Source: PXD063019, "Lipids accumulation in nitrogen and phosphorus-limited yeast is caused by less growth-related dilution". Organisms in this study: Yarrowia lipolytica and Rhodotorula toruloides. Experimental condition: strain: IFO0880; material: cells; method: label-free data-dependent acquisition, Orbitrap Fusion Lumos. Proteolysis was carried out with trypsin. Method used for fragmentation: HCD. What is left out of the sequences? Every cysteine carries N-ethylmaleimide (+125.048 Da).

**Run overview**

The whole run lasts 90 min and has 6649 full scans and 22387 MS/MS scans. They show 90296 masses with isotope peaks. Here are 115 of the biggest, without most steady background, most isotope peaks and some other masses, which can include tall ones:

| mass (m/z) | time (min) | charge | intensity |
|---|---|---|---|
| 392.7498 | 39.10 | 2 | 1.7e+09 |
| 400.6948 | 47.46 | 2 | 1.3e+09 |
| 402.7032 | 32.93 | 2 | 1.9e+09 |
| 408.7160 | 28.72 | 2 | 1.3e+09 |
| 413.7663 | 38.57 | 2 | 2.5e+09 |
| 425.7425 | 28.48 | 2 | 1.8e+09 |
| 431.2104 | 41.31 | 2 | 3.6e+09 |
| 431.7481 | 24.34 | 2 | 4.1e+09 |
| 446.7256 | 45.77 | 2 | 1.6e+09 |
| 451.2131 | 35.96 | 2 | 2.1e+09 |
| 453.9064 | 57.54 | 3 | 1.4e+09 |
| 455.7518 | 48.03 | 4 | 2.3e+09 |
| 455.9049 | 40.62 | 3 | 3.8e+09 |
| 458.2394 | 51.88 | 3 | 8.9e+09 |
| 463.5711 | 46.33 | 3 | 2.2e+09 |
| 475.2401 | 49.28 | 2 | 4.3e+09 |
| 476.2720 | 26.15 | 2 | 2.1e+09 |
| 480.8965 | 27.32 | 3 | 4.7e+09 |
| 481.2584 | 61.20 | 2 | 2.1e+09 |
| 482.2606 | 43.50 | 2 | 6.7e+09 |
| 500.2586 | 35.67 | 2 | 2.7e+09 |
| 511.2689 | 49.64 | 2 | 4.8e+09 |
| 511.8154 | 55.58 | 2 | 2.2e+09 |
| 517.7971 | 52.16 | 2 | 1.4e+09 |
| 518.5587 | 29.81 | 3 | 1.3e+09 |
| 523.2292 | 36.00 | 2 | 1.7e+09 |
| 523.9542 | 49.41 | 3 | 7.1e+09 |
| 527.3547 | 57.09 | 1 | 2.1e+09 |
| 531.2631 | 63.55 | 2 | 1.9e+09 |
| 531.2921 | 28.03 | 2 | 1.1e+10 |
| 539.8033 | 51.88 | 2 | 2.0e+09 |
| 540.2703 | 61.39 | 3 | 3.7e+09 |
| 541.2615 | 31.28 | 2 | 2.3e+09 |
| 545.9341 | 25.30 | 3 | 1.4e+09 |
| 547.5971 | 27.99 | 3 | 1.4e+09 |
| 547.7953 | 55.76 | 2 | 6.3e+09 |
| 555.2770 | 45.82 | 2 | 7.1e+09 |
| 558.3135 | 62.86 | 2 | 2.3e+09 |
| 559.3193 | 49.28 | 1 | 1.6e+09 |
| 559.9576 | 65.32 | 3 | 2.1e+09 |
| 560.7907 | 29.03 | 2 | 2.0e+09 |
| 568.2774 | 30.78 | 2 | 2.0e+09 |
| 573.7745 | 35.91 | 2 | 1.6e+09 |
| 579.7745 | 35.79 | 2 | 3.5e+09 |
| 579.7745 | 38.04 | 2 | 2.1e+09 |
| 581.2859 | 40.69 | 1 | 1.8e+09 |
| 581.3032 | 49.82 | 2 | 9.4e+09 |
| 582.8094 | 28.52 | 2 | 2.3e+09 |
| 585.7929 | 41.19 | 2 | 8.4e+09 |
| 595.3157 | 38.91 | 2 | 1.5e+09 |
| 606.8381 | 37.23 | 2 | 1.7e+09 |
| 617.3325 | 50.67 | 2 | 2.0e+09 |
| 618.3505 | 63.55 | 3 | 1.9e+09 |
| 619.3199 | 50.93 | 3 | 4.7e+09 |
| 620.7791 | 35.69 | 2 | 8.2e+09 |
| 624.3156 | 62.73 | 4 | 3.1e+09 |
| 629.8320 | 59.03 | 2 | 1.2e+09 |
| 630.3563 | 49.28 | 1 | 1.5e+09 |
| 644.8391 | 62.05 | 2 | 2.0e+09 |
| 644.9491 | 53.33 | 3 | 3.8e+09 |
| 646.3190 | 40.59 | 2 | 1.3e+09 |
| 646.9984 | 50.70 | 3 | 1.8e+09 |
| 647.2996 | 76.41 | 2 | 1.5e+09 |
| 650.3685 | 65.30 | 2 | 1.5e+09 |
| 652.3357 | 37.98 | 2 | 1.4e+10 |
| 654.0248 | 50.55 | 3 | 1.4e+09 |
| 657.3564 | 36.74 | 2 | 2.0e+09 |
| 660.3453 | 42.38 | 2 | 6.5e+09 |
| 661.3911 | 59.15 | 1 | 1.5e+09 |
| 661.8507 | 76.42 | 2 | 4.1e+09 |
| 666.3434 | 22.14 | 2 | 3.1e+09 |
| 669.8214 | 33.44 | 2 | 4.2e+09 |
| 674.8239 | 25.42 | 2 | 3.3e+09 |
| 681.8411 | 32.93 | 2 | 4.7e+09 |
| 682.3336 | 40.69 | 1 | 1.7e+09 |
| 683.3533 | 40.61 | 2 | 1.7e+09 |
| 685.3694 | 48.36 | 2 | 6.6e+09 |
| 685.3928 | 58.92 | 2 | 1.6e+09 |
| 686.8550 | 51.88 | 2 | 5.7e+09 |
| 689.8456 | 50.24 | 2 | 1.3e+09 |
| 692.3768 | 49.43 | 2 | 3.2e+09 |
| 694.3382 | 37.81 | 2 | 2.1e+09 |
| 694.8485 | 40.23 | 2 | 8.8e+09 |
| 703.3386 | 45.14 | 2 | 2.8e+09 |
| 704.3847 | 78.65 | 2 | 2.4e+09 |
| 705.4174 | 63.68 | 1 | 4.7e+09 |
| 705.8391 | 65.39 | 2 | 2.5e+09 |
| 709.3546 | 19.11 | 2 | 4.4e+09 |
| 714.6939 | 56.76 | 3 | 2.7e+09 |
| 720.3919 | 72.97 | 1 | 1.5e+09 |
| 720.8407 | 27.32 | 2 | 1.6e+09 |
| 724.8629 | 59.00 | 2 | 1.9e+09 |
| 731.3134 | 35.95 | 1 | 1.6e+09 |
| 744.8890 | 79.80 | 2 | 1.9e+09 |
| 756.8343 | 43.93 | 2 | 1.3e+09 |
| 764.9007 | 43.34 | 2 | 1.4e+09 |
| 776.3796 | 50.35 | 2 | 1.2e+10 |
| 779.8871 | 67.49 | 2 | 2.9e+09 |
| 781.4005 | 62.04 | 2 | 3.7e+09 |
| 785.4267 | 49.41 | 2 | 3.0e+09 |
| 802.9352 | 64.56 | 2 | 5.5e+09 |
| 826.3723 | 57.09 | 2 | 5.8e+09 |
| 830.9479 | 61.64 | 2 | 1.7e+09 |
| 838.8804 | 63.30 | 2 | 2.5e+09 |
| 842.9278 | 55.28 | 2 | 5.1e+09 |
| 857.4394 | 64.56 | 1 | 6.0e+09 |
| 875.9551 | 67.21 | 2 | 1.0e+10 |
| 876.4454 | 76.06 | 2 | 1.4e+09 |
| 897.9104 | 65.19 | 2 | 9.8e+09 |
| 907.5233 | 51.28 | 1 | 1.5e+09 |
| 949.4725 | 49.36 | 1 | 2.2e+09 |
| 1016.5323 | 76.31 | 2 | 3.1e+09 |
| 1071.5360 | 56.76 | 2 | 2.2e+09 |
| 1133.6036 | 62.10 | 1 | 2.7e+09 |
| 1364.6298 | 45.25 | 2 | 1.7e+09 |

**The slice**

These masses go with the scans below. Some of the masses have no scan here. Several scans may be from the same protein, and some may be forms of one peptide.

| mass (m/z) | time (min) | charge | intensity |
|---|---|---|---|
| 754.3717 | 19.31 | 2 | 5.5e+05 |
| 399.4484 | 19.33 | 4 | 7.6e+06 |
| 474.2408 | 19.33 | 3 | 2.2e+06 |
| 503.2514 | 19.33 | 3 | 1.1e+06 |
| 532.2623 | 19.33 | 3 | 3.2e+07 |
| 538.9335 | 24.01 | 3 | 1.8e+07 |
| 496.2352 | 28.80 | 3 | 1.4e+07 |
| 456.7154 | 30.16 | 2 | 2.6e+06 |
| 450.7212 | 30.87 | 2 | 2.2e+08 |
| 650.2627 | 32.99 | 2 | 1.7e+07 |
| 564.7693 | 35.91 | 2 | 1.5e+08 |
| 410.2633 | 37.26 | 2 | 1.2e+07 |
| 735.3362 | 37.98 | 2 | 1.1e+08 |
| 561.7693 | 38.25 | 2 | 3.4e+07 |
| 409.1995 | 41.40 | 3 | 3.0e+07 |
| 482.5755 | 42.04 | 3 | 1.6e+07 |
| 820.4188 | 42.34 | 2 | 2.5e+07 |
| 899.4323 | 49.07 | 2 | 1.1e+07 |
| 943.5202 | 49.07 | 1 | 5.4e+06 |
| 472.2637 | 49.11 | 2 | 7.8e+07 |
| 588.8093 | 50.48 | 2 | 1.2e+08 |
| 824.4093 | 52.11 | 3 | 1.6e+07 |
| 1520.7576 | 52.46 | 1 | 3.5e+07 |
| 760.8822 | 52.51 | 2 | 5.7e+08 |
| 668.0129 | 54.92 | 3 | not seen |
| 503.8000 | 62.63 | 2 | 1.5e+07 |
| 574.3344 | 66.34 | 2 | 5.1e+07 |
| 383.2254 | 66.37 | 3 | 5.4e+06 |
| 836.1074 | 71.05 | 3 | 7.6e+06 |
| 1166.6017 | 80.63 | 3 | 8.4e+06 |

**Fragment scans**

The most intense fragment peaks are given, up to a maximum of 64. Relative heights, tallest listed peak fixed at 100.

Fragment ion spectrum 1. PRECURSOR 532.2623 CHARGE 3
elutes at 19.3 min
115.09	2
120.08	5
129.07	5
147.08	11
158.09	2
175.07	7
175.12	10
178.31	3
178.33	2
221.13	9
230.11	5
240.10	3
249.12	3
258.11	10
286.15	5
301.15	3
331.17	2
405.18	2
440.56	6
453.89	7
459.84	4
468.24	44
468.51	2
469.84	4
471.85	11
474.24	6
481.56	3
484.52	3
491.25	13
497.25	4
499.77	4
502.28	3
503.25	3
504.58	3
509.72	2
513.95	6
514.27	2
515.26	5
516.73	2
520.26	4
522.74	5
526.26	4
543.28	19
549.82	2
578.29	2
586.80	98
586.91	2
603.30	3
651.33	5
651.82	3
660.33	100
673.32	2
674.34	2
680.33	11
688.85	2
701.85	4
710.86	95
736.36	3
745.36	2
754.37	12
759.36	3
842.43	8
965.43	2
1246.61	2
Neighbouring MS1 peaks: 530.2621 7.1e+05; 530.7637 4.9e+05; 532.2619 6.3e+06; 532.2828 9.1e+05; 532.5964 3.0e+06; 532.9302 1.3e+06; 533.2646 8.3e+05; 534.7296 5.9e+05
Proposed sequence: SSTFSSRPAAYQHR
Certainty: confident, 99%
Source protein: BY PROTMAP: gi|647396404|emb|CDR38565.1| RHTO0S03e10880g1_1 [Rhodosporidium toruloides] (FGENESH: predicted gene_17.97, A0A0K3CQW5)
Fragment matches: 660.33 -> y11++; 586.80 -> y10++; 710.86 -> y12++; 543.28 -> y9++; 754.37 -> y13++; 147.08 -> a2; 175.12 -> y1; 258.11 -> b3-H2O; 221.13 -> TF-CO internal; 842.43 -> y7; 175.07 -> b2; 474.24 -> y12+++; 440.56 -> y11+++; 120.08 -> imm F; 651.33 -> y11-H2O++; 526.26 -> prec-H2O+++; 499.77 -> y8++; 701.85 -> y12-H2O++; 651.82 -> y11-NH3++; 603.30 -> y4; 249.12 -> TF internal; 503.25 -> y13+++; 674.34 -> y5; 158.09 -> y1-NH3; 331.17 -> SSR internal; 405.18 -> b4-H2O

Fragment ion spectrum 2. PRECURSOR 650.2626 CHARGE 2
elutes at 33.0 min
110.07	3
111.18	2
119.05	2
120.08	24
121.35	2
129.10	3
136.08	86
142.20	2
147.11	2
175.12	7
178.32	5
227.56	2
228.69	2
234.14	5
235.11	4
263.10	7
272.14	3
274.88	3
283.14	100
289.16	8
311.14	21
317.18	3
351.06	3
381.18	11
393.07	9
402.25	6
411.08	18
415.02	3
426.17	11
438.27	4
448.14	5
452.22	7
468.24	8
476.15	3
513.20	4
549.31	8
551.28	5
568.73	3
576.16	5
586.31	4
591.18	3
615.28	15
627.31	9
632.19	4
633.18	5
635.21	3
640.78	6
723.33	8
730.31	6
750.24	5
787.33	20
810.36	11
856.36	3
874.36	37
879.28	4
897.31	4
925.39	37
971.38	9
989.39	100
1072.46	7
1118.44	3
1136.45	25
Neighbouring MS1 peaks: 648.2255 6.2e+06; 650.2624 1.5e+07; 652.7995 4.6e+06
Proposed sequence: YFDSGDYAM(+15.99)SK
Certainty: confident, 99%
Source protein: mRNA stability protein (Rt10032_c13g5007, A0A511KKU2)
Fragment matches: 283.14 -> a2; 989.39 -> y9; 136.08 -> imm Y; 925.39 -> y9-CH4SO; 874.36 -> y8; 1136.45 -> y10; 120.08 -> imm F; 311.14 -> b2; 787.33 -> y7; 615.28 -> y5; 426.17 -> b3; 381.18 -> y3; 810.36 -> y8-CH4SO; 971.38 -> y9-H2O; 723.33 -> y7-CH4SO; 1072.46 -> y10-CH4SO; 263.10 -> FD internal; 452.22 -> y4; 730.31 -> y6; 234.14 -> y2; 235.11 -> YA internal; 513.20 -> b4; 317.18 -> y3-CH4SO; 568.73 -> y10++; 1118.44 -> y10-H2O; 856.36 -> y8-H2O; 129.10 -> y1-H2O; 147.11 -> y1

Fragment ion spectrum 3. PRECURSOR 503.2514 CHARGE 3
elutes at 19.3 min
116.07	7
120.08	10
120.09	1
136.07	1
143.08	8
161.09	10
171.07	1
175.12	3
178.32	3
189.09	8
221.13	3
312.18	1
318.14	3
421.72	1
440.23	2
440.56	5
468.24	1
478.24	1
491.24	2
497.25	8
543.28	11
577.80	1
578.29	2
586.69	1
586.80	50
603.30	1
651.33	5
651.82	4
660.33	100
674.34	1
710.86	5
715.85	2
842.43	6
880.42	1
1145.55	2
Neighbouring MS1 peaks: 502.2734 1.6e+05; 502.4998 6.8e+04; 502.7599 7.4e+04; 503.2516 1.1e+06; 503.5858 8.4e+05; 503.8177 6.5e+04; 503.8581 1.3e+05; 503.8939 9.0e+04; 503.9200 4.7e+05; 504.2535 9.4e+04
Compared with scan 1, this peptide measures about 87.03 Da lighter. The two peak together, so the shorter may have broken off the longer in the ion source. The peaks in common include that scan's y4, y5, y7, y9++, y10++, y11++, y11+++ and y12++.
Proposed sequence: STFSSRPAAYQHR
Certainty: confident, 99%
Source protein: BY PROTMAP: gi|647396404|emb|CDR38565.1| RHTO0S03e10880g1_1 [Rhodosporidium toruloides] (FGENESH: predicted gene_17.97, A0A0K3CQW5)
Fragment matches: 660.33 -> y11++; 586.80 -> y10++; 543.28 -> y9++; 161.09 -> a2; 120.08 -> imm F; 497.25 -> prec-H2O+++; 189.09 -> b2; 143.08 -> AA internal; 842.43 -> y7; 440.56 -> y11+++; 710.86 -> y12++; 651.33 -> y11-H2O++; 651.82 -> y11-NH3++; 175.12 -> y1; 318.14 -> b3-H2O; 578.29 -> y10-NH3++; 440.23 -> y3; 491.24 -> y8-NH3++; 136.07 -> imm Y; 421.72 -> y7++; 603.30 -> y4; 171.07 -> b2-H2O; 478.24 -> FSSR internal; 312.18 -> y2; 674.34 -> y5; 577.80 -> y10-H2O++

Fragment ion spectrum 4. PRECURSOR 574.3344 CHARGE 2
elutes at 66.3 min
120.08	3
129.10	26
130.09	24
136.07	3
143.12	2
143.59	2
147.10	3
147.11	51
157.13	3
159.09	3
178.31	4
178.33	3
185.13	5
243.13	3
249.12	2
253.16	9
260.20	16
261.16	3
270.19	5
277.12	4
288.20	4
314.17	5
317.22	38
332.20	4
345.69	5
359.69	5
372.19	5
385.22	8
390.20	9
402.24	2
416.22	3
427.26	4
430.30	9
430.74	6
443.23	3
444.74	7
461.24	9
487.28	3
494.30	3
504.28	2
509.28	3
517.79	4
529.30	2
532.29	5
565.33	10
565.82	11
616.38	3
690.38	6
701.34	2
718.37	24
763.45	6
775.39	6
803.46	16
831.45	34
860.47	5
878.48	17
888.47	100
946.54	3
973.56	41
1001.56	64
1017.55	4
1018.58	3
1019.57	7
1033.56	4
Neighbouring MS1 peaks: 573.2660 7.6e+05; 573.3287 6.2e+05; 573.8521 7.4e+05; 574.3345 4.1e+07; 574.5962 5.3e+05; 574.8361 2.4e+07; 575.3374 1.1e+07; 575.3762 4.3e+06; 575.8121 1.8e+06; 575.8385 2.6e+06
Proposed sequence: IRDFWLGLK
Certainty: confident, 99%
Source protein: Stress response protein NST1 (FGENESH: predicted gene_13.259, A0A0K3CNL1)
Fragment matches: 888.47 -> b7; 1001.56 -> b8; 147.11 -> y1; 973.56 -> a8; 317.22 -> y3; 831.45 -> b6; 129.10 -> y1-H2O; 718.37 -> b5; 130.09 -> y1-NH3; 878.48 -> y7; 803.46 -> a6; 260.20 -> y2; 565.82 -> prec-NH3++; 565.33 -> prec-H2O++; 253.16 -> b2-NH3; 430.30 -> y4; 385.22 -> b3; 444.74 -> b7++; 690.38 -> a5; 763.45 -> y6; 860.47 -> y7-H2O; 532.29 -> b4; 270.19 -> b2; 359.69 -> b5++; 517.79 -> y8++; 1017.55 -> y8-NH3; 159.09 -> imm W; 616.38 -> y5; 120.08 -> imm F; 416.22 -> b6++; 509.28 -> y8-NH3++; 701.34 -> b5-NH3

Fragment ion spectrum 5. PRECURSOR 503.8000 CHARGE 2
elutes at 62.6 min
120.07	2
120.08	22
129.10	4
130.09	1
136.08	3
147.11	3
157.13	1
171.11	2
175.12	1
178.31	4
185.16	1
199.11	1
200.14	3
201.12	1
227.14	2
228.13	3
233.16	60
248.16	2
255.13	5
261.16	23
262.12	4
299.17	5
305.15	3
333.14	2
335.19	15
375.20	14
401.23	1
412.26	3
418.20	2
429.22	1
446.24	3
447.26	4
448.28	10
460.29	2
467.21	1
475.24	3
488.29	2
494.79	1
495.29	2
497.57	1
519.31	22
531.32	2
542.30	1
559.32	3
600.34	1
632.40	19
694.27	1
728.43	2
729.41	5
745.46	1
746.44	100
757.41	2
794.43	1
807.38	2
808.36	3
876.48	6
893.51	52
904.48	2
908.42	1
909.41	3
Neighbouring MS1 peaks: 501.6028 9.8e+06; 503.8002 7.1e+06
Proposed sequence: IFNLAISTK
Certainty: confident, 99%
Source protein: a variant or close relative of BY PROTMAP: gi|647396404|emb|CDR38565.1| RHTO0S03e10880g1_1 [Rhodosporidium toruloides] (FGENESH: predicted gene_17.97, A0A0K3CQW5)
Fragment matches: 746.44 -> y7; 233.16 -> a2; 893.51 -> y8; 261.16 -> b2; 120.08 -> imm F; 519.31 -> y5; 632.40 -> y6; 335.19 -> y3; 375.20 -> b3; 448.28 -> y4; 876.48 -> y8-NH3; 729.41 -> y7-NH3; 299.17 -> NLA internal; 262.12 -> FN internal; 447.26 -> y8++; 129.10 -> y1-H2O; 228.13 -> NL internal; 147.11 -> y1; 446.24 -> FNLA internal; 412.26 -> NLAI internal; 200.14 -> NL-CO internal; 559.32 -> b5; 495.29 -> prec-NH3++; 248.16 -> y2; 460.29 -> a4; 728.43 -> y7-H2O; 488.29 -> b4; 494.79 -> prec-H2O++; 542.30 -> b5-NH3; 201.12 -> IS internal; 130.09 -> y1-NH3

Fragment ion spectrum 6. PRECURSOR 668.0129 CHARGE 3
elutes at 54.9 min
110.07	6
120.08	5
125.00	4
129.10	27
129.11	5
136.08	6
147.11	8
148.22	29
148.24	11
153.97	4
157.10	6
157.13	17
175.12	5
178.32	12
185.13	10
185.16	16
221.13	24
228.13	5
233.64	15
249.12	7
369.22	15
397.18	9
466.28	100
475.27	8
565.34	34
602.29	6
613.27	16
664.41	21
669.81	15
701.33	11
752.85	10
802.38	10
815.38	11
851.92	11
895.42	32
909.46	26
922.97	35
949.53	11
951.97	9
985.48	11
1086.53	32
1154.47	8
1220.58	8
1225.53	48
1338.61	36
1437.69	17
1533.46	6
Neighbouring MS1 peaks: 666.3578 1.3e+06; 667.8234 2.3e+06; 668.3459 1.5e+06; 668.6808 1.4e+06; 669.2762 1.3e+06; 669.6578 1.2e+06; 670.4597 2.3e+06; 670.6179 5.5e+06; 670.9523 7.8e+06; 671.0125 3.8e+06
Proposed sequence: ALGSSALHEDDEIVVPPPR
Certainty: fairly confident, 90%
Source protein: Stress response protein NST1 (FGENESH: predicted gene_13.259, A0A0K3CNL1)
Fragment matches: 466.28 -> y4; 1225.53 -> b12; 1338.61 -> b13; 565.34 -> y5; 909.46 -> y17++; 664.41 -> y6; 157.13 -> a2; 1437.69 -> b14; 613.27 -> b12++; 369.22 -> y3; 233.64 -> y4++; 669.81 -> b13++; 185.13 -> b2; 110.07 -> imm H; 175.12 -> y1

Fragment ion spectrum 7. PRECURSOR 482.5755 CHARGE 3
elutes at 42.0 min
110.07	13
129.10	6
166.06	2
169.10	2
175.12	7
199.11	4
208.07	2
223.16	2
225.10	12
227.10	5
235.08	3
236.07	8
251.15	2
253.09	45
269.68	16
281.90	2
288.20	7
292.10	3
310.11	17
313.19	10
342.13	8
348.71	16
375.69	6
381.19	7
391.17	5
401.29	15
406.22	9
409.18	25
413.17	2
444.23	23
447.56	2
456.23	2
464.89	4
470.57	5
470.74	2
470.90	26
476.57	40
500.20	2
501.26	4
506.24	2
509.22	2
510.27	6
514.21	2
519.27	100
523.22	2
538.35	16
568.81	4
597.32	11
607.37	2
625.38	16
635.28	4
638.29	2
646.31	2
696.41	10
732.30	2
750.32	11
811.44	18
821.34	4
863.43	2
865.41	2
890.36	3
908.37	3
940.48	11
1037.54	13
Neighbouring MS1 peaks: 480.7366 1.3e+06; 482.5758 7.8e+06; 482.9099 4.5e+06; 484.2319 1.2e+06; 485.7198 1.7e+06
Proposed sequence: DHGVPEDASHLLR
Certainty: confident, 99%
Source protein: BY PROTMAP: gi|472588453|gb|EMS25925.1| protein tyrosine phosphatase [Rhodosporidium toruloides NP11] gi|647396245|emb|CDR38269.1| RHTO0S03e07206g1_1 [Rhodosporidium toruloides] (FGENESH: predicted gene_1.569, A0A0K3C7A3)
Fragment matches: 519.27 -> y9++; 253.09 -> b2; 476.57 -> prec-H2O+++; 409.18 -> b4; 444.23 -> y12+++; 811.44 -> y7; 310.11 -> b3; 348.71 -> y6++; 269.68 -> y4++; 625.38 -> y5; 538.35 -> y4; 401.29 -> y3; 110.07 -> imm H; 1037.54 -> y9; 225.10 -> a2; 597.32 -> y11++; 940.48 -> y8; 696.41 -> y6; 313.19 -> y5++; 406.22 -> y7++; 342.13 -> PED internal; 381.19 -> a4; 175.12 -> y1; 288.20 -> y2; 510.27 -> y9-H2O++; 227.10 -> PE internal; 391.17 -> b4-H2O; 635.28 -> b6; 199.11 -> PE-CO internal; 821.34 -> b8; 568.81 -> y10++; 292.10 -> b3-H2O; 908.37 -> b9; 890.36 -> b9-H2O; 235.08 -> b2-H2O; 470.74 -> y8++; 523.22 -> b10++; 413.17 -> PEDA internal; 514.21 -> b10-H2O++; 732.30 -> b7-H2O; 251.15 -> HL internal; 506.24 -> b5; 223.16 -> HL-CO internal; 607.37 -> y5-H2O

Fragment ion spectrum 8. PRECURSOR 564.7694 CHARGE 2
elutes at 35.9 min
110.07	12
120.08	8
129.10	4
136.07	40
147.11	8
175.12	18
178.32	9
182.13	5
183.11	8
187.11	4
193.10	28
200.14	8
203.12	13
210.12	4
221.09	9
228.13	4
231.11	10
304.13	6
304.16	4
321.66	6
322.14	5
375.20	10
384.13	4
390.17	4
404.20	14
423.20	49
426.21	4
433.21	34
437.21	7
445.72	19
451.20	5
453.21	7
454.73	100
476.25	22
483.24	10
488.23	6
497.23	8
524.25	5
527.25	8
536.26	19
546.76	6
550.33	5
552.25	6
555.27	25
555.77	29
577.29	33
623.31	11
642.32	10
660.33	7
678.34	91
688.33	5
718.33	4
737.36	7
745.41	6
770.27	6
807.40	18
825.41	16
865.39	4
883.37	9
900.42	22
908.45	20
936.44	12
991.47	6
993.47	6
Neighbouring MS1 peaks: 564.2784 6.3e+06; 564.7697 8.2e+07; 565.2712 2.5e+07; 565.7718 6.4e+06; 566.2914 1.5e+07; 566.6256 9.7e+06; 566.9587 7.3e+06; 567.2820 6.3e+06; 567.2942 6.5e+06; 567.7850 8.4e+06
Proposed sequence: GYTFT(-18.01)TTAER
Certainty: tentative, 60%
Alternative assignments: GYT(-18.01)FTTTAER [doubtful, 20%]
Source protein: Actin (ACT1, A0A061B6H5), if the peptide is right
Fragment matches (top candidate): 454.73 -> y8++; 136.07 -> imm Y; 433.21 -> TFT(-18.01)T internal; 577.29 -> y5; 555.77 -> prec-H2O++; 193.10 -> a2; 476.25 -> y4; 908.45 -> y8; 536.26 -> y9++; 445.72 -> y8-H2O++; 807.40 -> y7; 175.12 -> y1; 404.20 -> y7++; 203.12 -> FT(-18.01)-CO internal; 642.32 -> y6-H2O; 375.20 -> y3; 231.11 -> FT(-18.01) internal; 221.09 -> b2; 527.25 -> y9-H2O++; 120.08 -> imm F; 660.33 -> y6; 304.13 -> b3-H2O; 552.25 -> b5; 321.66 -> y6-H2O++; 451.20 -> b4-H2O; 524.25 -> a5; 322.14 -> b3; 304.16 -> y2

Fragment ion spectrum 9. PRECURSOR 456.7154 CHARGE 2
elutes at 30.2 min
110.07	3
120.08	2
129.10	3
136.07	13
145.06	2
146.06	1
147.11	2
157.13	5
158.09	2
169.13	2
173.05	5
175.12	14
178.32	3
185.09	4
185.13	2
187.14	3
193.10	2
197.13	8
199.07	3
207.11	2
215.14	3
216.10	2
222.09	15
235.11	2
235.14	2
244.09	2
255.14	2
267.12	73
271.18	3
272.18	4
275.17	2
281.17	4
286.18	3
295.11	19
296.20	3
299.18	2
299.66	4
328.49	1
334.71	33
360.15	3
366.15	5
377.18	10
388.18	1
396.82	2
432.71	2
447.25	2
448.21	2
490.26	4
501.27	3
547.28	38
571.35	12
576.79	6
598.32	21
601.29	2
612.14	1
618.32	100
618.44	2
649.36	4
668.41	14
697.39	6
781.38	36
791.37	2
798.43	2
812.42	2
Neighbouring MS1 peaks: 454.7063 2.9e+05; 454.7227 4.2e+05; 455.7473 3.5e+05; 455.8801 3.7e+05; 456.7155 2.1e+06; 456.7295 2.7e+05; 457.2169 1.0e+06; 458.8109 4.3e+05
Proposed sequence: MYAGISDR
Certainty: confident, 99%
Source protein: Actin (ACT1, A0A061B6H5)
Fragment matches: 618.32 -> y6; 267.12 -> a2; 547.28 -> y5; 781.38 -> y7; 295.11 -> b2; 175.12 -> y1; 136.07 -> imm Y; 377.18 -> y3; 366.15 -> b3; 490.26 -> y4; 360.15 -> y3-NH3; 207.11 -> YA-CO internal; 448.21 -> prec-NH3++; 158.09 -> y1-NH3; 235.11 -> YA internal; 601.29 -> y6-NH3

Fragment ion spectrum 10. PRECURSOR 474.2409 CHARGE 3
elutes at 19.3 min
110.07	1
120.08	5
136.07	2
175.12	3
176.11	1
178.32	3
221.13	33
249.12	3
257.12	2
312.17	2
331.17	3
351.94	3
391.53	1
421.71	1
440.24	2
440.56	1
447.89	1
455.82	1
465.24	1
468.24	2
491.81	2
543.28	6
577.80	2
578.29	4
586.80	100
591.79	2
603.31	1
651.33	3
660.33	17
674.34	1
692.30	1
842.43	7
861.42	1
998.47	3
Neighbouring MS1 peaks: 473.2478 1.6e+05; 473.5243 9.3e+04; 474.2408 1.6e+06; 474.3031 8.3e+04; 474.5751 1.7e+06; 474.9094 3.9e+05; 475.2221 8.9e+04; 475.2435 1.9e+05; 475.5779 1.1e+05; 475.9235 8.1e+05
Against scan 3, the neutral mass is about 87.03 Da lighter. The two peak together, so the shorter may have broken off the longer in the ion source. Shared peaks include scan 3's y4, y5, y7, y7++, y9++, y10++, y11++ and y11+++.
Proposed sequence: TFSSRPAAYQHR
Certainty: confident, 99%
Source protein: BY PROTMAP: gi|647396404|emb|CDR38565.1| RHTO0S03e10880g1_1 [Rhodosporidium toruloides] (FGENESH: predicted gene_17.97, A0A0K3CQW5)
Fragment matches: 586.80 -> y10++; 221.13 -> a2; 660.33 -> y11++; 842.43 -> y7; 543.28 -> y9++; 120.08 -> imm F; 578.29 -> y10-NH3++; 175.12 -> y1; 331.17 -> SSR internal; 249.12 -> b2; 651.33 -> y11-H2O++; 136.07 -> imm Y; 577.80 -> y10-H2O++; 468.24 -> prec-H2O+++; 440.24 -> y3; 312.17 -> y2; 110.07 -> imm H; 603.31 -> y4; 440.56 -> y11+++; 674.34 -> y5; 421.71 -> y7++

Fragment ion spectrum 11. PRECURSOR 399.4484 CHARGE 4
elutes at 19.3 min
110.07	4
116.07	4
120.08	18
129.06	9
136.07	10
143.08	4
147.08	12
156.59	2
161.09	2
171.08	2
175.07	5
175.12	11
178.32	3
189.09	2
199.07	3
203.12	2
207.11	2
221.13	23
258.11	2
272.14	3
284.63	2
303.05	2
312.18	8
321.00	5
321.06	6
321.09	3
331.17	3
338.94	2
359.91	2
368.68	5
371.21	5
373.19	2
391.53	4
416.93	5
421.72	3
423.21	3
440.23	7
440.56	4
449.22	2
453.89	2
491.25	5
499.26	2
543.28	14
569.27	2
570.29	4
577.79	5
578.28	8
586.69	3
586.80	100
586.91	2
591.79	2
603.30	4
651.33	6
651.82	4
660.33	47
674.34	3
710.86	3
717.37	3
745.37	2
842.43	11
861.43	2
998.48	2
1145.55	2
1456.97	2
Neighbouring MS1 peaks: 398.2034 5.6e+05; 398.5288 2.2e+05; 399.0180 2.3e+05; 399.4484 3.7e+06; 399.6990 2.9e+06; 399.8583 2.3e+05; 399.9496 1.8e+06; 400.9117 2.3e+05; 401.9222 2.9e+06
Same neutral mass as scan 1, at another charge and at about the same time. Recurring here: scan 1's y4, y5, y7, y9++, y10++, y11++, y11+++ and y12++.
Proposed sequence: SSTFSSRPAAYQHR
Certainty: confident, 99%
Source protein: BY PROTMAP: gi|647396404|emb|CDR38565.1| RHTO0S03e10880g1_1 [Rhodosporidium toruloides] (FGENESH: predicted gene_17.97, A0A0K3CQW5)
Fragment matches: 586.80 -> y10++; 660.33 -> y11++; 120.08 -> imm F; 543.28 -> y9++; 147.08 -> a2; 175.12 -> y1; 842.43 -> y7; 136.07 -> imm Y; 312.18 -> y2; 578.28 -> b11++; 440.23 -> y3; 651.33 -> y11-H2O++; 577.79 -> y10-H2O++; 491.25 -> y8-NH3++; 175.07 -> b2; 110.07 -> imm H; 143.08 -> AA internal; 603.30 -> y4; 651.82 -> y11-NH3++; 440.56 -> y11+++; 391.53 -> y10+++; 331.17 -> SSR internal; 421.72 -> y7++; 674.34 -> y5; 710.86 -> y12++; 423.21 -> y3-NH3; 171.08 -> ST-H2O internal; 258.11 -> b3-H2O; 373.19 -> y6++; 161.09 -> ST-CO internal; 189.09 -> ST internal; 569.27 -> b11-H2O++; 156.59 -> y2++; 745.37 -> y6

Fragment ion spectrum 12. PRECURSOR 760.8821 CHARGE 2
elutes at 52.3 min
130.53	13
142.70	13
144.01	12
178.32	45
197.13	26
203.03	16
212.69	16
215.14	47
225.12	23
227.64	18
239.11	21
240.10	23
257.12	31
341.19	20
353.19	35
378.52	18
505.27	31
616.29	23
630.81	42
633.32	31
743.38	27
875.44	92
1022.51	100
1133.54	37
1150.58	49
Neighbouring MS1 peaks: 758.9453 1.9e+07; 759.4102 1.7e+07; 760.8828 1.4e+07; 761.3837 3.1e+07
Proposed sequence: ELQQFLEQEQTK
Certainty: fairly confident, 90%
Source protein: Mitochondrial import inner membrane translocase subunit (Rt10032_c05g2331, A0A511KFW0)
Fragment matches: 1022.51 -> y8; 875.44 -> y7; 1150.58 -> y9; 215.14 -> a2; 630.81 -> y10-H2O++; 1133.54 -> y9-NH3; 353.19 -> b3-H2O; 633.32 -> y5; 257.12 -> QQ internal; 505.27 -> y4; 616.29 -> y5-NH3; 225.12 -> b2-H2O

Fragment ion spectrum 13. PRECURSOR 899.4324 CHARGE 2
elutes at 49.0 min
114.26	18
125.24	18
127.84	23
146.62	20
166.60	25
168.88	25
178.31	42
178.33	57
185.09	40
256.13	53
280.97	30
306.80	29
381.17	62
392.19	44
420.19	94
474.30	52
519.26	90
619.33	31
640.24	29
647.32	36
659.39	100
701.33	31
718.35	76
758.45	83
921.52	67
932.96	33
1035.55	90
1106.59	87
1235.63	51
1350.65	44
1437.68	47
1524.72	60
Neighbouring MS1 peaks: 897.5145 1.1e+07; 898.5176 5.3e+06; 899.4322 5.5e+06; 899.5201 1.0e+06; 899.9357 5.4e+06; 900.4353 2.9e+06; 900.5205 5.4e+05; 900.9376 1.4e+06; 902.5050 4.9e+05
Proposed sequence: TTASSDEANYVNASLVR
Certainty: confident, 99%
Source protein: BY PROTMAP: gi|472588453|gb|EMS25925.1| protein tyrosine phosphatase [Rhodosporidium toruloides NP11] gi|647396245|emb|CDR38269.1| RHTO0S03e07206g1_1 [Rhodosporidium toruloides] (FGENESH: predicted gene_1.569, A0A0K3C7A3)
Fragment matches: 659.39 -> y6; 1035.55 -> y9; 1106.59 -> y10; 758.45 -> y7; 921.52 -> y8; 1524.72 -> y14; 256.13 -> b3-H2O; 474.30 -> y4; 1235.63 -> y11; 1437.68 -> y13; 1350.65 -> y12; 185.09 -> b2-H2O

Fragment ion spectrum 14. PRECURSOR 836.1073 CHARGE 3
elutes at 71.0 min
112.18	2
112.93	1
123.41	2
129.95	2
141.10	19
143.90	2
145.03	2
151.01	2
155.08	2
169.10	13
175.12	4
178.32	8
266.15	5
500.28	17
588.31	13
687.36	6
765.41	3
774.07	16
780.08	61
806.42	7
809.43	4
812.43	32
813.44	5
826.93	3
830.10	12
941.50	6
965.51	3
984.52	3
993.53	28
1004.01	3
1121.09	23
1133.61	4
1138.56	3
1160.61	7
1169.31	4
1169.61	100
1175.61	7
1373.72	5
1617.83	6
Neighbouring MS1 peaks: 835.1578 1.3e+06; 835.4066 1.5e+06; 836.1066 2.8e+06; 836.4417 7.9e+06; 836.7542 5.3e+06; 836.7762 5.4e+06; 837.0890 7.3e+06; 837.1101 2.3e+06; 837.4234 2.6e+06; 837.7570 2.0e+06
Proposed sequence: APPPGTPGITPFPTPHQVVDLPDR
Certainty: fairly confident, 90%
Source protein: BY PROTMAP: gi|472584031|gb|EMS21647.1| DNA-3-methyladenine glycosylase II [Rhodosporidium toruloides NP11] gi|647400328|emb|CDR45711.1| RHTO0S11e03554g1_1 [Rhodosporidium toruloides] (FGENESH: predicted gene_3.134, A0A0K3CB16)
Fragment matches: 1169.61 -> y22++; 780.08 -> y22+++; 812.43 -> y23+++; 993.53 -> y18++; 1121.09 -> y21++; 141.10 -> a2; 500.28 -> y4; 588.31 -> y10++; 169.10 -> b2; 830.10 -> prec-H2O+++; 1160.61 -> y22-H2O++; 1175.61 -> y10; 1617.83 -> y14; 941.50 -> y8; 687.36 -> y12++; 813.44 -> y7; 1373.72 -> y12; 266.15 -> b3; 175.12 -> y1; 809.43 -> y14++; 1133.61 -> b12; 984.52 -> y18-H2O++; 1004.01 -> b20++

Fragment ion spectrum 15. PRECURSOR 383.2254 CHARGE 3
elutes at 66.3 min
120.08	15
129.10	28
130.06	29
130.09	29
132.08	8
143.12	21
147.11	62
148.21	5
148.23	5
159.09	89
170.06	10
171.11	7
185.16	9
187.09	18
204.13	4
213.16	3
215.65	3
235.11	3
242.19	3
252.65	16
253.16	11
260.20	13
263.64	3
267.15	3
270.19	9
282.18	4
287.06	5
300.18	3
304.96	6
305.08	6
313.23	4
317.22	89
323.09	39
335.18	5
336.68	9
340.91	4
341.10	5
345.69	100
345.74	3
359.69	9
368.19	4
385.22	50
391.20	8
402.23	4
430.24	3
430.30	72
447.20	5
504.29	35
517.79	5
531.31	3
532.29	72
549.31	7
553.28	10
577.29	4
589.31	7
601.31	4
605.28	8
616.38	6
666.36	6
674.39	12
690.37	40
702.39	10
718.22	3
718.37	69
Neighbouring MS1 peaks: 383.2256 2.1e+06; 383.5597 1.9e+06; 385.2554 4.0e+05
The same neutral mass as scan 4, in a different charge state and at about the same time. Shared peaks include that scan's b5, b5++, y1, y2, y3, y4, y5 and y8++.
Proposed sequence: IRDFWLGLK
Certainty: confident, 99%
Source protein: Stress response protein NST1 (FGENESH: predicted gene_13.259, A0A0K3CNL1)
Fragment matches: 317.22 -> y3; 159.09 -> imm W; 430.30 -> y4; 532.29 -> b4; 718.37 -> b5; 147.11 -> y1; 385.22 -> b3; 690.37 -> a5; 504.29 -> a4; 130.09 -> y1-NH3; 129.10 -> y1-H2O; 143.12 -> LG-CO internal; 120.08 -> imm F; 260.20 -> y2; 253.16 -> b2-NH3; 359.69 -> b5++; 270.19 -> b2; 605.28 -> RDFW internal; 171.11 -> LG internal; 616.38 -> y5; 517.79 -> y8++; 368.19 -> b3-NH3; 215.65 -> y4++; 300.18 -> y5-NH3++; 242.19 -> y2-H2O

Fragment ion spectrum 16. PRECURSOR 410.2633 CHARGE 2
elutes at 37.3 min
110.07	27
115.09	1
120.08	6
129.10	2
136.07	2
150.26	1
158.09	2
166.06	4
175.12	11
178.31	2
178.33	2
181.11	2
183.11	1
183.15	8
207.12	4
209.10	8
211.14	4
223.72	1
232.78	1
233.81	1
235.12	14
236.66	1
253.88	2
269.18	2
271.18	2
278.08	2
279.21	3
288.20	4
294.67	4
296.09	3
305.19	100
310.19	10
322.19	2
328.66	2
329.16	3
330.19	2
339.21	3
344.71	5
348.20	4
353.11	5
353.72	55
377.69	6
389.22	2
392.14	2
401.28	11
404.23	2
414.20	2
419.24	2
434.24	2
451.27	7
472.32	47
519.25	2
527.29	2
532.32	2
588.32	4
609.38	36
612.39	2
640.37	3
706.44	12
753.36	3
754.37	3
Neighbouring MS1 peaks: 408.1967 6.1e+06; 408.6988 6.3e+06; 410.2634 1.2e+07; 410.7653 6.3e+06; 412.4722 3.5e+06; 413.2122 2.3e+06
Proposed sequence: LPHAILR
Certainty: confident, 98%
Source protein: Actin (ACT1, A0A061B6H5)
Fragment matches: 305.19 -> y5++; 353.72 -> y6++; 472.32 -> y4; 609.38 -> y5; 110.07 -> imm H; 235.12 -> PH internal; 706.44 -> y6; 401.28 -> y3; 175.12 -> y1; 209.10 -> HA internal; 183.15 -> a2; 211.14 -> b2; 348.20 -> b3; 207.12 -> PH-CO internal; 288.20 -> y2; 181.11 -> HA-CO internal; 330.19 -> b3-H2O; 158.09 -> y1-NH3; 322.19 -> HAI internal; 271.18 -> y2-NH3; 419.24 -> b4

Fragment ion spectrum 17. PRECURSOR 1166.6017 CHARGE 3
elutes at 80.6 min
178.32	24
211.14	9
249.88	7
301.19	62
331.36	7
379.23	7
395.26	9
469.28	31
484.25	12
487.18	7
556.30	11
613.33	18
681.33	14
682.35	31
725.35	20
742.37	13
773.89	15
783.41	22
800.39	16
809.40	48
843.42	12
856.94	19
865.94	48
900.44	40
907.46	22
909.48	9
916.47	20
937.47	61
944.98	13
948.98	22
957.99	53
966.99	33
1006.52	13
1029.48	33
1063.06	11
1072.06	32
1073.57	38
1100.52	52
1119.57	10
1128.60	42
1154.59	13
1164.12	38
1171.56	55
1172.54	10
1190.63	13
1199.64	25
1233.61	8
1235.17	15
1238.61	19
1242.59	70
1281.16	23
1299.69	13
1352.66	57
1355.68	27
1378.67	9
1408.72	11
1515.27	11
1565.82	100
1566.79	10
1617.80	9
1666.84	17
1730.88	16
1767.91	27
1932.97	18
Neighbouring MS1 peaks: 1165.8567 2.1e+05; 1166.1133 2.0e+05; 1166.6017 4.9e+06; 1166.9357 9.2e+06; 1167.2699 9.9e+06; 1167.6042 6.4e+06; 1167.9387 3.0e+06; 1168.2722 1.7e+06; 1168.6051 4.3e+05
Proposed sequence: RTPEPTPGTPGFGGPPAITTPLIAAAEGTEGSPAPGK
Certainty: confident, 98%
Source protein: Ubinuclein middle domain-containing protein (FGENESH: predicted gene_1.498, A0A0K3C7K4)
Fragment matches: 1565.82 -> y17; 1242.59 -> y14; 301.19 -> y3; 937.47 -> b9; 1352.66 -> b14; 1171.56 -> y13; 957.99 -> b20-H2O++; 1100.52 -> y12; 809.40 -> b17++; 865.94 -> b18++; 1128.60 -> b23++; 900.44 -> y10; 1164.12 -> b24++; 1073.57 -> y23++; 1029.48 -> y11; 966.99 -> b20++; 1072.06 -> b22++; 682.35 -> b6; 469.28 -> y5; 1355.68 -> y15; 1767.91 -> y19; 1199.64 -> b25++; 1281.16 -> y28++; 907.46 -> b19-H2O++; 783.41 -> y17++; 916.47 -> b19++; 725.35 -> b15++; 1238.61 -> b12; 856.94 -> b18-H2O++; 1932.97 -> b20; 613.33 -> y7; 1666.84 -> y18; 800.39 -> b17-H2O++; 1730.88 -> b18; 773.89 -> b16++; 1235.17 -> b26++; 1006.52 -> b21-H2O++; 1299.69 -> b27++; 742.37 -> y8; 1190.63 -> b25-H2O++; 484.25 -> b4; 843.42 -> y9; 1063.06 -> b22-H2O++; 1515.27 -> b32++; 1408.72 -> y31++; 556.30 -> y6; 395.26 -> PLIA internal; 211.14 -> PL internal; 1617.80 -> b17; 909.48 -> a9; 379.23 -> PPAI internal

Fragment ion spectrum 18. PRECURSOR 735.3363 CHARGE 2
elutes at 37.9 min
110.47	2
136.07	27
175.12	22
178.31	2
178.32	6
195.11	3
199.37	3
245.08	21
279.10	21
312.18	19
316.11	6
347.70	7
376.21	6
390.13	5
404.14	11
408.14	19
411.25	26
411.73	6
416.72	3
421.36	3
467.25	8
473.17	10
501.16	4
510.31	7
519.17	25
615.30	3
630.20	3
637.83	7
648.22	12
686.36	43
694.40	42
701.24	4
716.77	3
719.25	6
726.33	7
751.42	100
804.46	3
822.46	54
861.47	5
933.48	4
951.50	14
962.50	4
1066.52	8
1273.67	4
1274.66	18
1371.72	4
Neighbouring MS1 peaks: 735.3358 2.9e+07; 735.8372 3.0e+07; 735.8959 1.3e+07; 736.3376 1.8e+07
Proposed sequence: (-17.03)-QEYDEAGPSVVHR
Certainty: confident, 99%
Source protein: Actin (ACT1, A0A061B6H5)
Fragment matches: 751.42 -> y7; 822.46 -> y8; 694.40 -> y6; 136.07 -> imm Y; 411.25 -> y3; 519.17 -> b4; 175.12 -> y1; 279.10 -> YD internal; 245.08 -> DE internal; 312.18 -> y2; 408.14 -> EYD internal; 951.50 -> y9; 648.22 -> b5; 404.14 -> b3; 1066.52 -> y10; 467.25 -> y9-H2O++; 347.70 -> y6++; 510.31 -> y4; 726.33 -> prec-H2O++; 719.25 -> b6; 316.11 -> DEA internal; 411.73 -> y8++; 376.21 -> y7++; 390.13 -> EYD-H2O internal; 933.48 -> y9-H2O; 501.16 -> b4-H2O; 701.24 -> b6-H2O; 630.20 -> b5-H2O; 615.30 -> y11++

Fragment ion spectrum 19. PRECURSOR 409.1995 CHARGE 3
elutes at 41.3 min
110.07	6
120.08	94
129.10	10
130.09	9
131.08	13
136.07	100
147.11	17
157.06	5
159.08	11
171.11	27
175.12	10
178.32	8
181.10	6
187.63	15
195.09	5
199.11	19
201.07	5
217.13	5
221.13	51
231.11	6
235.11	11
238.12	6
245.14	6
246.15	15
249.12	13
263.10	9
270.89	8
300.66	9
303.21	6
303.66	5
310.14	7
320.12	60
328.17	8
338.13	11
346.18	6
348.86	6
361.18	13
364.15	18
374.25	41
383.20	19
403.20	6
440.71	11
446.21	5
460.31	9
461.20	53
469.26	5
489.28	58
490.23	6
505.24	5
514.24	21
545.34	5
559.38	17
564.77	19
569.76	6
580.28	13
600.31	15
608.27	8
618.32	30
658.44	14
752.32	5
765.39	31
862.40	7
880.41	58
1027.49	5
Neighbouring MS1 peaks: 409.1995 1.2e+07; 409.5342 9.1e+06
Proposed sequence: PTFDFEDARK
Certainty: confident, 99%
Source protein: BY PROTMAP: gi|472584031|gb|EMS21647.1| DNA-3-methyladenine glycosylase II [Rhodosporidium toruloides NP11] gi|647400328|emb|CDR45711.1| RHTO0S11e03554g1_1 [Rhodosporidium toruloides] (FGENESH: predicted gene_3.134, A0A0K3CB16)
Fragment matches: 120.08 -> imm F; 489.28 -> y4; 880.41 -> y7; 461.20 -> b4; 221.13 -> TF-CO internal; 374.25 -> y3; 765.39 -> y6; 618.32 -> y5; 171.11 -> a2; 514.24 -> y8++; 564.77 -> y9++; 199.11 -> b2; 383.20 -> y6++; 364.15 -> TFD internal; 147.11 -> y1; 600.31 -> y5-H2O; 187.63 -> y3++; 249.12 -> TF internal; 580.28 -> a5; 235.11 -> FD-CO internal; 440.71 -> y7++; 129.10 -> y1-H2O; 263.10 -> FD internal; 300.66 -> y5-H2O++; 130.09 -> y1-NH3; 328.17 -> b3-H2O; 608.27 -> b5; 862.40 -> y7-H2O; 303.21 -> y2; 346.18 -> b3; 181.10 -> b2-H2O; 231.11 -> TF-H2O internal; 245.14 -> y4++; 403.20 -> prec-H2O+++; 1027.49 -> y8; 505.24 -> y8-H2O++

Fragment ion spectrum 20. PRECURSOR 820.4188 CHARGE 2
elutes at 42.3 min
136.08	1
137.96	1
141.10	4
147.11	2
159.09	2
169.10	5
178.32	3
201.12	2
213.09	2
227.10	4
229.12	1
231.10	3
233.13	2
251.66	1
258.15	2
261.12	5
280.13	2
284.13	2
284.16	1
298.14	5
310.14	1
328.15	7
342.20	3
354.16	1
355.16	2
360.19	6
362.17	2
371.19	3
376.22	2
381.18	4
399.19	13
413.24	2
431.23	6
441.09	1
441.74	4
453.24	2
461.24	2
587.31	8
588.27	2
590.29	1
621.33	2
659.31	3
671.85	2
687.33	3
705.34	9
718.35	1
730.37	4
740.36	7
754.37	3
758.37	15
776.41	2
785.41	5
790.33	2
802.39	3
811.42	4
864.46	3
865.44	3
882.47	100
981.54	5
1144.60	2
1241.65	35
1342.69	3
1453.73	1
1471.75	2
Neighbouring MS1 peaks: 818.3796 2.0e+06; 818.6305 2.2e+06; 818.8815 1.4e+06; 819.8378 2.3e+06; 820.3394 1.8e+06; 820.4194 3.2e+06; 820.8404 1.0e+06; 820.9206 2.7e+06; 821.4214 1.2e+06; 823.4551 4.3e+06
Proposed sequence: APETPYVPPTPNTQK
Certainty: confident, 99%
Source protein: BY PROTMAP: gi|472584031|gb|EMS21647.1| DNA-3-methyladenine glycosylase II [Rhodosporidium toruloides NP11] gi|647400328|emb|CDR45711.1| RHTO0S11e03554g1_1 [Rhodosporidium toruloides] (FGENESH: predicted gene_3.134, A0A0K3CB16)
Fragment matches: 882.47 -> y8; 1241.65 -> y11; 758.37 -> b7; 399.19 -> b4; 587.31 -> y5; 740.36 -> b7-H2O; 328.15 -> PET internal; 360.19 -> PYV internal; 981.54 -> y9; 785.41 -> y7; 169.10 -> b2; 261.12 -> PY internal; 298.14 -> b3; 381.18 -> b4-H2O; 811.42 -> prec-H2O++; 730.37 -> a7; 141.10 -> a2; 227.10 -> PE internal; 441.74 -> y8++; 659.31 -> b6; 1342.69 -> y12; 864.46 -> y8-H2O; 231.10 -> ET internal; 371.19 -> a4; 865.44 -> y8-NH3; 1144.60 -> y10; 280.13 -> b3-H2O; 461.24 -> TPYV internal; 1471.75 -> y13; 588.27 -> PETPY internal; 258.15 -> y2-NH3; 621.33 -> y11++; 233.13 -> PY-CO internal; 362.17 -> TPY internal; 671.85 -> y12++; 147.11 -> y1; 376.22 -> y3; 213.09 -> ET-H2O internal; 310.14 -> PET-H2O internal; 1453.73 -> y13-H2O; 136.08 -> imm Y

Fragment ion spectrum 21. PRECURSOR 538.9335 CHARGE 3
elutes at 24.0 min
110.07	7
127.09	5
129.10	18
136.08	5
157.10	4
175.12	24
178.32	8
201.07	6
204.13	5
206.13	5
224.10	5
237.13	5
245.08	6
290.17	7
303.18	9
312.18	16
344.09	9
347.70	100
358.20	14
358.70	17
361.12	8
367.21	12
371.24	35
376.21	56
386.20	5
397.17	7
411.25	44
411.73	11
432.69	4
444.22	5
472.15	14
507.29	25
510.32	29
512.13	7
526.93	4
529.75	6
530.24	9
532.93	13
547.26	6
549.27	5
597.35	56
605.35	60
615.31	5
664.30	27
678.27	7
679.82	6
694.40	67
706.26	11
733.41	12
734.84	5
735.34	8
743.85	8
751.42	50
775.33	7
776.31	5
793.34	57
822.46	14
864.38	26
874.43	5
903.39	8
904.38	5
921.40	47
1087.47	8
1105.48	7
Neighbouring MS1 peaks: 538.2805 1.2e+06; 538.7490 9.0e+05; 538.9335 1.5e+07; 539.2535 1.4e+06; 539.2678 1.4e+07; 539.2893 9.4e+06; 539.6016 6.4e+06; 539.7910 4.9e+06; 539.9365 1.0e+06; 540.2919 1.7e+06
Against scan 18, this peptide measures about 145.12 Da heavier. The peaks in common include that scan's y3, y4, y6, y6++, y7, y7++, y8 and y8++. Shifted by that mass: scan 18's b3 to 549.27 (b4 here), b4 to 664.30 (b5 here), b5 to 793.34 (b6 here), b6 to 864.38 (b7 here).
Proposed sequence: KQEYDEAGPSVVHR
Certainty: confident, 99%
Source protein: Actin (ACT1, A0A061B6H5)
Fragment matches: 347.70 -> y6++; 694.40 -> y6; 793.34 -> b6; 376.21 -> y7++; 597.35 -> y5; 751.42 -> y7; 921.40 -> b8; 411.25 -> y3; 510.32 -> y4; 664.30 -> b5; 864.38 -> b7; 175.12 -> y1; 312.18 -> y2; 822.46 -> y8; 532.93 -> prec-H2O+++; 367.21 -> y7-H2O++; 733.41 -> y7-H2O; 411.73 -> y8++; 903.39 -> b8-H2O; 735.34 -> y13-NH3++; 1087.47 -> b10-H2O; 743.85 -> y13++; 397.17 -> b6++; 110.07 -> imm H; 1105.48 -> b10; 775.33 -> b6-H2O; 290.17 -> y5-H2O++; 679.82 -> y12++; 245.08 -> DE internal; 549.27 -> b4; 136.08 -> imm Y; 734.84 -> y13-H2O++; 237.13 -> VH internal; 386.20 -> b3; 776.31 -> b6-NH3; 206.13 -> y3++; 904.38 -> b8-NH3; 432.69 -> b7++

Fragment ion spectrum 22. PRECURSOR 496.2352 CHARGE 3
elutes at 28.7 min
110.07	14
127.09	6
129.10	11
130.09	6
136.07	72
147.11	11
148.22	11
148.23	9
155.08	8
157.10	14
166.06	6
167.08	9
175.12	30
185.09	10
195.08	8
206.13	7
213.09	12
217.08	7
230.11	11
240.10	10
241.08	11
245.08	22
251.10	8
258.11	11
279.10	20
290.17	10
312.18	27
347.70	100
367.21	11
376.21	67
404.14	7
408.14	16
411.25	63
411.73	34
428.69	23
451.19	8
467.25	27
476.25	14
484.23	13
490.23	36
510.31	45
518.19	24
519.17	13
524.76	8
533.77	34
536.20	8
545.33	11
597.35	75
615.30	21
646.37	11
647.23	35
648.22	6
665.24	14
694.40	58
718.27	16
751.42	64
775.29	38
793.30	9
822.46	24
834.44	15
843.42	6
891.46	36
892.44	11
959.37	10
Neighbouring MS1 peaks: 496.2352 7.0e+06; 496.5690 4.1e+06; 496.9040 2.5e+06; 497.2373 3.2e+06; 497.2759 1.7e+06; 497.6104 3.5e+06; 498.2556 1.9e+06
Compared with scan 18, the neutral mass is about 17.03 Da heavier. The peaks in common include that scan's y4, y6, y6++, y7, y7++, y8, y8++ and y11++. Shifted by that mass: that scan's b4 to 536.20, b5 to 665.24.
Proposed sequence: QEYDEAGPSVVHR
Certainty: confident, 99%
Source protein: Actin (ACT1, A0A061B6H5)
Fragment matches: 347.70 -> y6++; 597.35 -> y5; 136.07 -> imm Y; 376.21 -> y7++; 751.42 -> y7; 411.25 -> y3; 694.40 -> y6; 510.31 -> y4; 775.29 -> b7-H2O; 490.23 -> prec-H2O+++; 647.23 -> b5-H2O; 411.73 -> y8++; 533.77 -> y10++; 175.12 -> y1; 467.25 -> y9-H2O++; 312.18 -> y2; 822.46 -> y8; 518.19 -> b4-H2O; 245.08 -> DE internal; 615.30 -> y11++; 279.10 -> YD internal; 408.14 -> EYD internal; 718.27 -> b6-H2O; 110.07 -> imm H; 157.10 -> PS-CO internal; 476.25 -> y9++; 665.24 -> b5; 519.17 -> b4-NH3; 258.11 -> b2; 367.21 -> y7-H2O++; 230.11 -> a2; 241.08 -> b2-NH3; 959.37 -> b9-H2O; 240.10 -> b2-H2O; 290.17 -> y5-H2O++; 185.09 -> PS internal; 793.30 -> b7; 167.08 -> PS-H2O internal; 251.10 -> YD-CO internal; 524.76 -> y10-H2O++; 536.20 -> b4; 155.08 -> GP internal; 217.08 -> DE-CO internal; 404.14 -> b3-NH3; 206.13 -> y3++; 127.09 -> GP-CO internal; 648.22 -> b5-NH3

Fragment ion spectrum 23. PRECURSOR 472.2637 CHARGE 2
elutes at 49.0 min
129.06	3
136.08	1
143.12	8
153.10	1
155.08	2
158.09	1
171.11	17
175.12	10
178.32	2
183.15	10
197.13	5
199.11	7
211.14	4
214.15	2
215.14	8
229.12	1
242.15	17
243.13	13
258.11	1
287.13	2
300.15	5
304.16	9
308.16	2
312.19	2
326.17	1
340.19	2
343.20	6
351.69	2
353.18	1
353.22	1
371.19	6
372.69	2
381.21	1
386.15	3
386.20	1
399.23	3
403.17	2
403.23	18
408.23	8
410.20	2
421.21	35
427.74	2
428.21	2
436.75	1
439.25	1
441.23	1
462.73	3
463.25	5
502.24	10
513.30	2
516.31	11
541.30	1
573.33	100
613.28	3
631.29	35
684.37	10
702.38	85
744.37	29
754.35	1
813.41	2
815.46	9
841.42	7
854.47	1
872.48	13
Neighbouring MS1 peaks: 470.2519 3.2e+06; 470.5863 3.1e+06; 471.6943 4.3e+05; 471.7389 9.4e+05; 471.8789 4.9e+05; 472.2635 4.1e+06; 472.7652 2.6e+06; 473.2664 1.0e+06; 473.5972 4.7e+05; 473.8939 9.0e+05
Proposed sequence: AGLEGLVER
Certainty: confident, 99%
Source protein: Coatomer subunit beta' (FGENESH: predicted gene_1.424, A0A0K3C6U5)
Fragment matches: 573.33 -> y5; 702.38 -> y6; 403.23 -> y3; 171.11 -> GL internal; 242.15 -> b3; 243.13 -> LE internal; 872.48 -> y8; 516.31 -> y4; 175.12 -> y1; 684.37 -> y6-H2O; 304.16 -> y2; 815.46 -> y7; 408.23 -> y7++; 215.14 -> LE-CO internal; 143.12 -> GL-CO internal; 371.19 -> b4; 343.20 -> a4; 300.15 -> GLE internal; 129.06 -> b2; 399.23 -> y7-H2O++; 513.30 -> a6; 428.21 -> b5; 287.13 -> y2-NH3; 427.74 -> y8-H2O++; 214.15 -> a3; 410.20 -> b5-H2O; 351.69 -> y6++; 436.75 -> y8++; 353.18 -> b4-H2O; 158.09 -> y1-NH3; 854.47 -> y8-H2O; 386.20 -> y3-NH3; 541.30 -> b6; 229.12 -> VE internal

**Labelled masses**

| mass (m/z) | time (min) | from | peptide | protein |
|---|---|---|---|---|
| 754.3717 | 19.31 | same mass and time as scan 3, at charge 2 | STFSSRPAAYQHR | BY PROTMAP: gi|647396404|emb|CDR38565.1| RHTO0S03e10880g1_1 [Rhodosporidium toruloides] (A0A0K3CQW5) |
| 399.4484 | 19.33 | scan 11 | SSTFSSRPAAYQHR | BY PROTMAP: gi|647396404|emb|CDR38565.1| RHTO0S03e10880g1_1 [Rhodosporidium toruloides] (A0A0K3CQW5) |
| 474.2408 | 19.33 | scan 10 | TFSSRPAAYQHR | BY PROTMAP: gi|647396404|emb|CDR38565.1| RHTO0S03e10880g1_1 [Rhodosporidium toruloides] (A0A0K3CQW5) |
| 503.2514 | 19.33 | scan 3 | STFSSRPAAYQHR | BY PROTMAP: gi|647396404|emb|CDR38565.1| RHTO0S03e10880g1_1 [Rhodosporidium toruloides] (A0A0K3CQW5) |
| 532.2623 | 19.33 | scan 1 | SSTFSSRPAAYQHR | BY PROTMAP: gi|647396404|emb|CDR38565.1| RHTO0S03e10880g1_1 [Rhodosporidium toruloides] (A0A0K3CQW5) |
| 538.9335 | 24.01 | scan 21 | KQEYDEAGPSVVHR | ACT1 |
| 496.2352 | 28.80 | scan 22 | QEYDEAGPSVVHR | ACT1 |
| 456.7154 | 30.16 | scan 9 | MYAGISDR | ACT1 |
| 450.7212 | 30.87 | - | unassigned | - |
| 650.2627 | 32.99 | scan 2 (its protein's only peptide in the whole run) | YFDSGDYAM(+15.99)SK | mRNA stability protein (A0A511KKU2) (rests on one peptide) |
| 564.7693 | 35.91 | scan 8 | GYTFT(-18.01)TTAER (uncertain) | ACT1, if the peptide is right |
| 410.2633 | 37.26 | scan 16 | LPHAILR | ACT1 |
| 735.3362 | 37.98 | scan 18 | (-17.03)-QEYDEAGPSVVHR | ACT1 |
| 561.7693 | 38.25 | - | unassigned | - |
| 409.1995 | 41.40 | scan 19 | PTFDFEDARK | BY PROTMAP: gi|472584031|gb|EMS21647.1| DNA-3-methyladenine glycosylase II [Rhodosporidium toruloides NP11] gi|647400328|emb|CDR45711.1| RHTO0S11e03554g1_1 [Rhodosporidium toruloides] (A0A0K3CB16) |
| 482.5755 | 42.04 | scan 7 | DHGVPEDASHLLR | BY PROTMAP: gi|472588453|gb|EMS25925.1| protein tyrosine phosphatase [Rhodosporidium toruloides NP11] gi|647396245|emb|CDR38269.1| RHTO0S03e07206g1_1 [Rhodosporidium toruloides] (A0A0K3C7A3) |
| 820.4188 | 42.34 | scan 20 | APETPYVPPTPNTQK | BY PROTMAP: gi|472584031|gb|EMS21647.1| DNA-3-methyladenine glycosylase II [Rhodosporidium toruloides NP11] gi|647400328|emb|CDR45711.1| RHTO0S11e03554g1_1 [Rhodosporidium toruloides] (A0A0K3CB16) |
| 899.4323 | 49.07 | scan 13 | TTASSDEANYVNASLVR | BY PROTMAP: gi|472588453|gb|EMS25925.1| protein tyrosine phosphatase [Rhodosporidium toruloides NP11] gi|647396245|emb|CDR38269.1| RHTO0S03e07206g1_1 [Rhodosporidium toruloides] (A0A0K3C7A3) |
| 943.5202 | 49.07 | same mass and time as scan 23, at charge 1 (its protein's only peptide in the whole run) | AGLEGLVER | Coatomer subunit beta' (A0A0K3C6U5) (rests on one peptide) |
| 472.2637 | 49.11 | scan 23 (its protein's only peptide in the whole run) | AGLEGLVER | Coatomer subunit beta' (A0A0K3C6U5) (rests on one peptide) |
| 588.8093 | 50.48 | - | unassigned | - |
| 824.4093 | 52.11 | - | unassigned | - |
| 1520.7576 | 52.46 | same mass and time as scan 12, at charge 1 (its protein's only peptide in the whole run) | ELQQFLEQEQTK | Mitochondrial import inner membrane translocase subunit (A0A511KFW0) (rests on one peptide) |
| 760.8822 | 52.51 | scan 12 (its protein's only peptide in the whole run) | ELQQFLEQEQTK | Mitochondrial import inner membrane translocase subunit (A0A511KFW0) (rests on one peptide) |
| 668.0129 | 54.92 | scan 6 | ALGSSALHEDDEIVVPPPR | Stress response protein NST1 (A0A0K3CNL1) |
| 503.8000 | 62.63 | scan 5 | IFNLAISTK | a variant or close relative of BY PROTMAP: gi|647396404|emb|CDR38565.1| RHTO0S03e10880g1_1 [Rhodosporidium toruloides] (A0A0K3CQW5) |
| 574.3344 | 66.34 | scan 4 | IRDFWLGLK | Stress response protein NST1 (A0A0K3CNL1) |
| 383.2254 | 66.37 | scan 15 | IRDFWLGLK | Stress response protein NST1 (A0A0K3CNL1) |
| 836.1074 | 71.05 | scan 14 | APPPGTPGITPFPTPHQVVDLPDR | BY PROTMAP: gi|472584031|gb|EMS21647.1| DNA-3-methyladenine glycosylase II [Rhodosporidium toruloides NP11] gi|647400328|emb|CDR45711.1| RHTO0S11e03554g1_1 [Rhodosporidium toruloides] (A0A0K3CB16) |
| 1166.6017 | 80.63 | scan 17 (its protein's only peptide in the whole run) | RTPEPTPGTPGFGGPPAITTPLIAAAEGTEGSPAPGK | Ubinuclein middle domain-containing protein (A0A0K3C7K4) (rests on one peptide) |

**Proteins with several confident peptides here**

- Scans 1, 3, 5, 10 and 11: 4 peptides of BY PROTMAP: gi|647396404|emb|CDR38565.1| RHTO0S03e10880g1_1 [Rhodosporidium toruloides] (FGENESH: predicted gene_17.97, A0A0K3CQW5) or of its close relatives.
- Scans 4, 6 and 15: 2 peptides of Stress response protein NST1 (FGENESH: predicted gene_13.259, A0A0K3CNL1). These scans cover residues 458-466 and 1296-1314 of its 1458 residues.
- Scans 7 and 13: 2 peptides of BY PROTMAP: gi|472588453|gb|EMS25925.1| protein tyrosine phosphatase [Rhodosporidium toruloides NP11] gi|647396245|emb|CDR38269.1| RHTO0S03e07206g1_1 [Rhodosporidium toruloides] (FGENESH: predicted gene_1.569, A0A0K3C7A3). These scans cover residues 99-115 and 254-266 of its 396 residues.
- Scans 9, 16, 18, 21 and 22: 4 peptides of Actin (ACT1, A0A061B6H5). These scans cover residues 171-177, 305-312 and 359-372 of its 375 residues. Scan 8 may belong here too.
- Scans 14, 19 and 20: 3 peptides of BY PROTMAP: gi|472584031|gb|EMS21647.1| DNA-3-methyladenine glycosylase II [Rhodosporidium toruloides NP11] gi|647400328|emb|CDR45711.1| RHTO0S11e03554g1_1 [Rhodosporidium toruloides] (FGENESH: predicted gene_3.134, A0A0K3CB16). These scans cover residues 59-73, 98-107 and 175-198 of its 442 residues.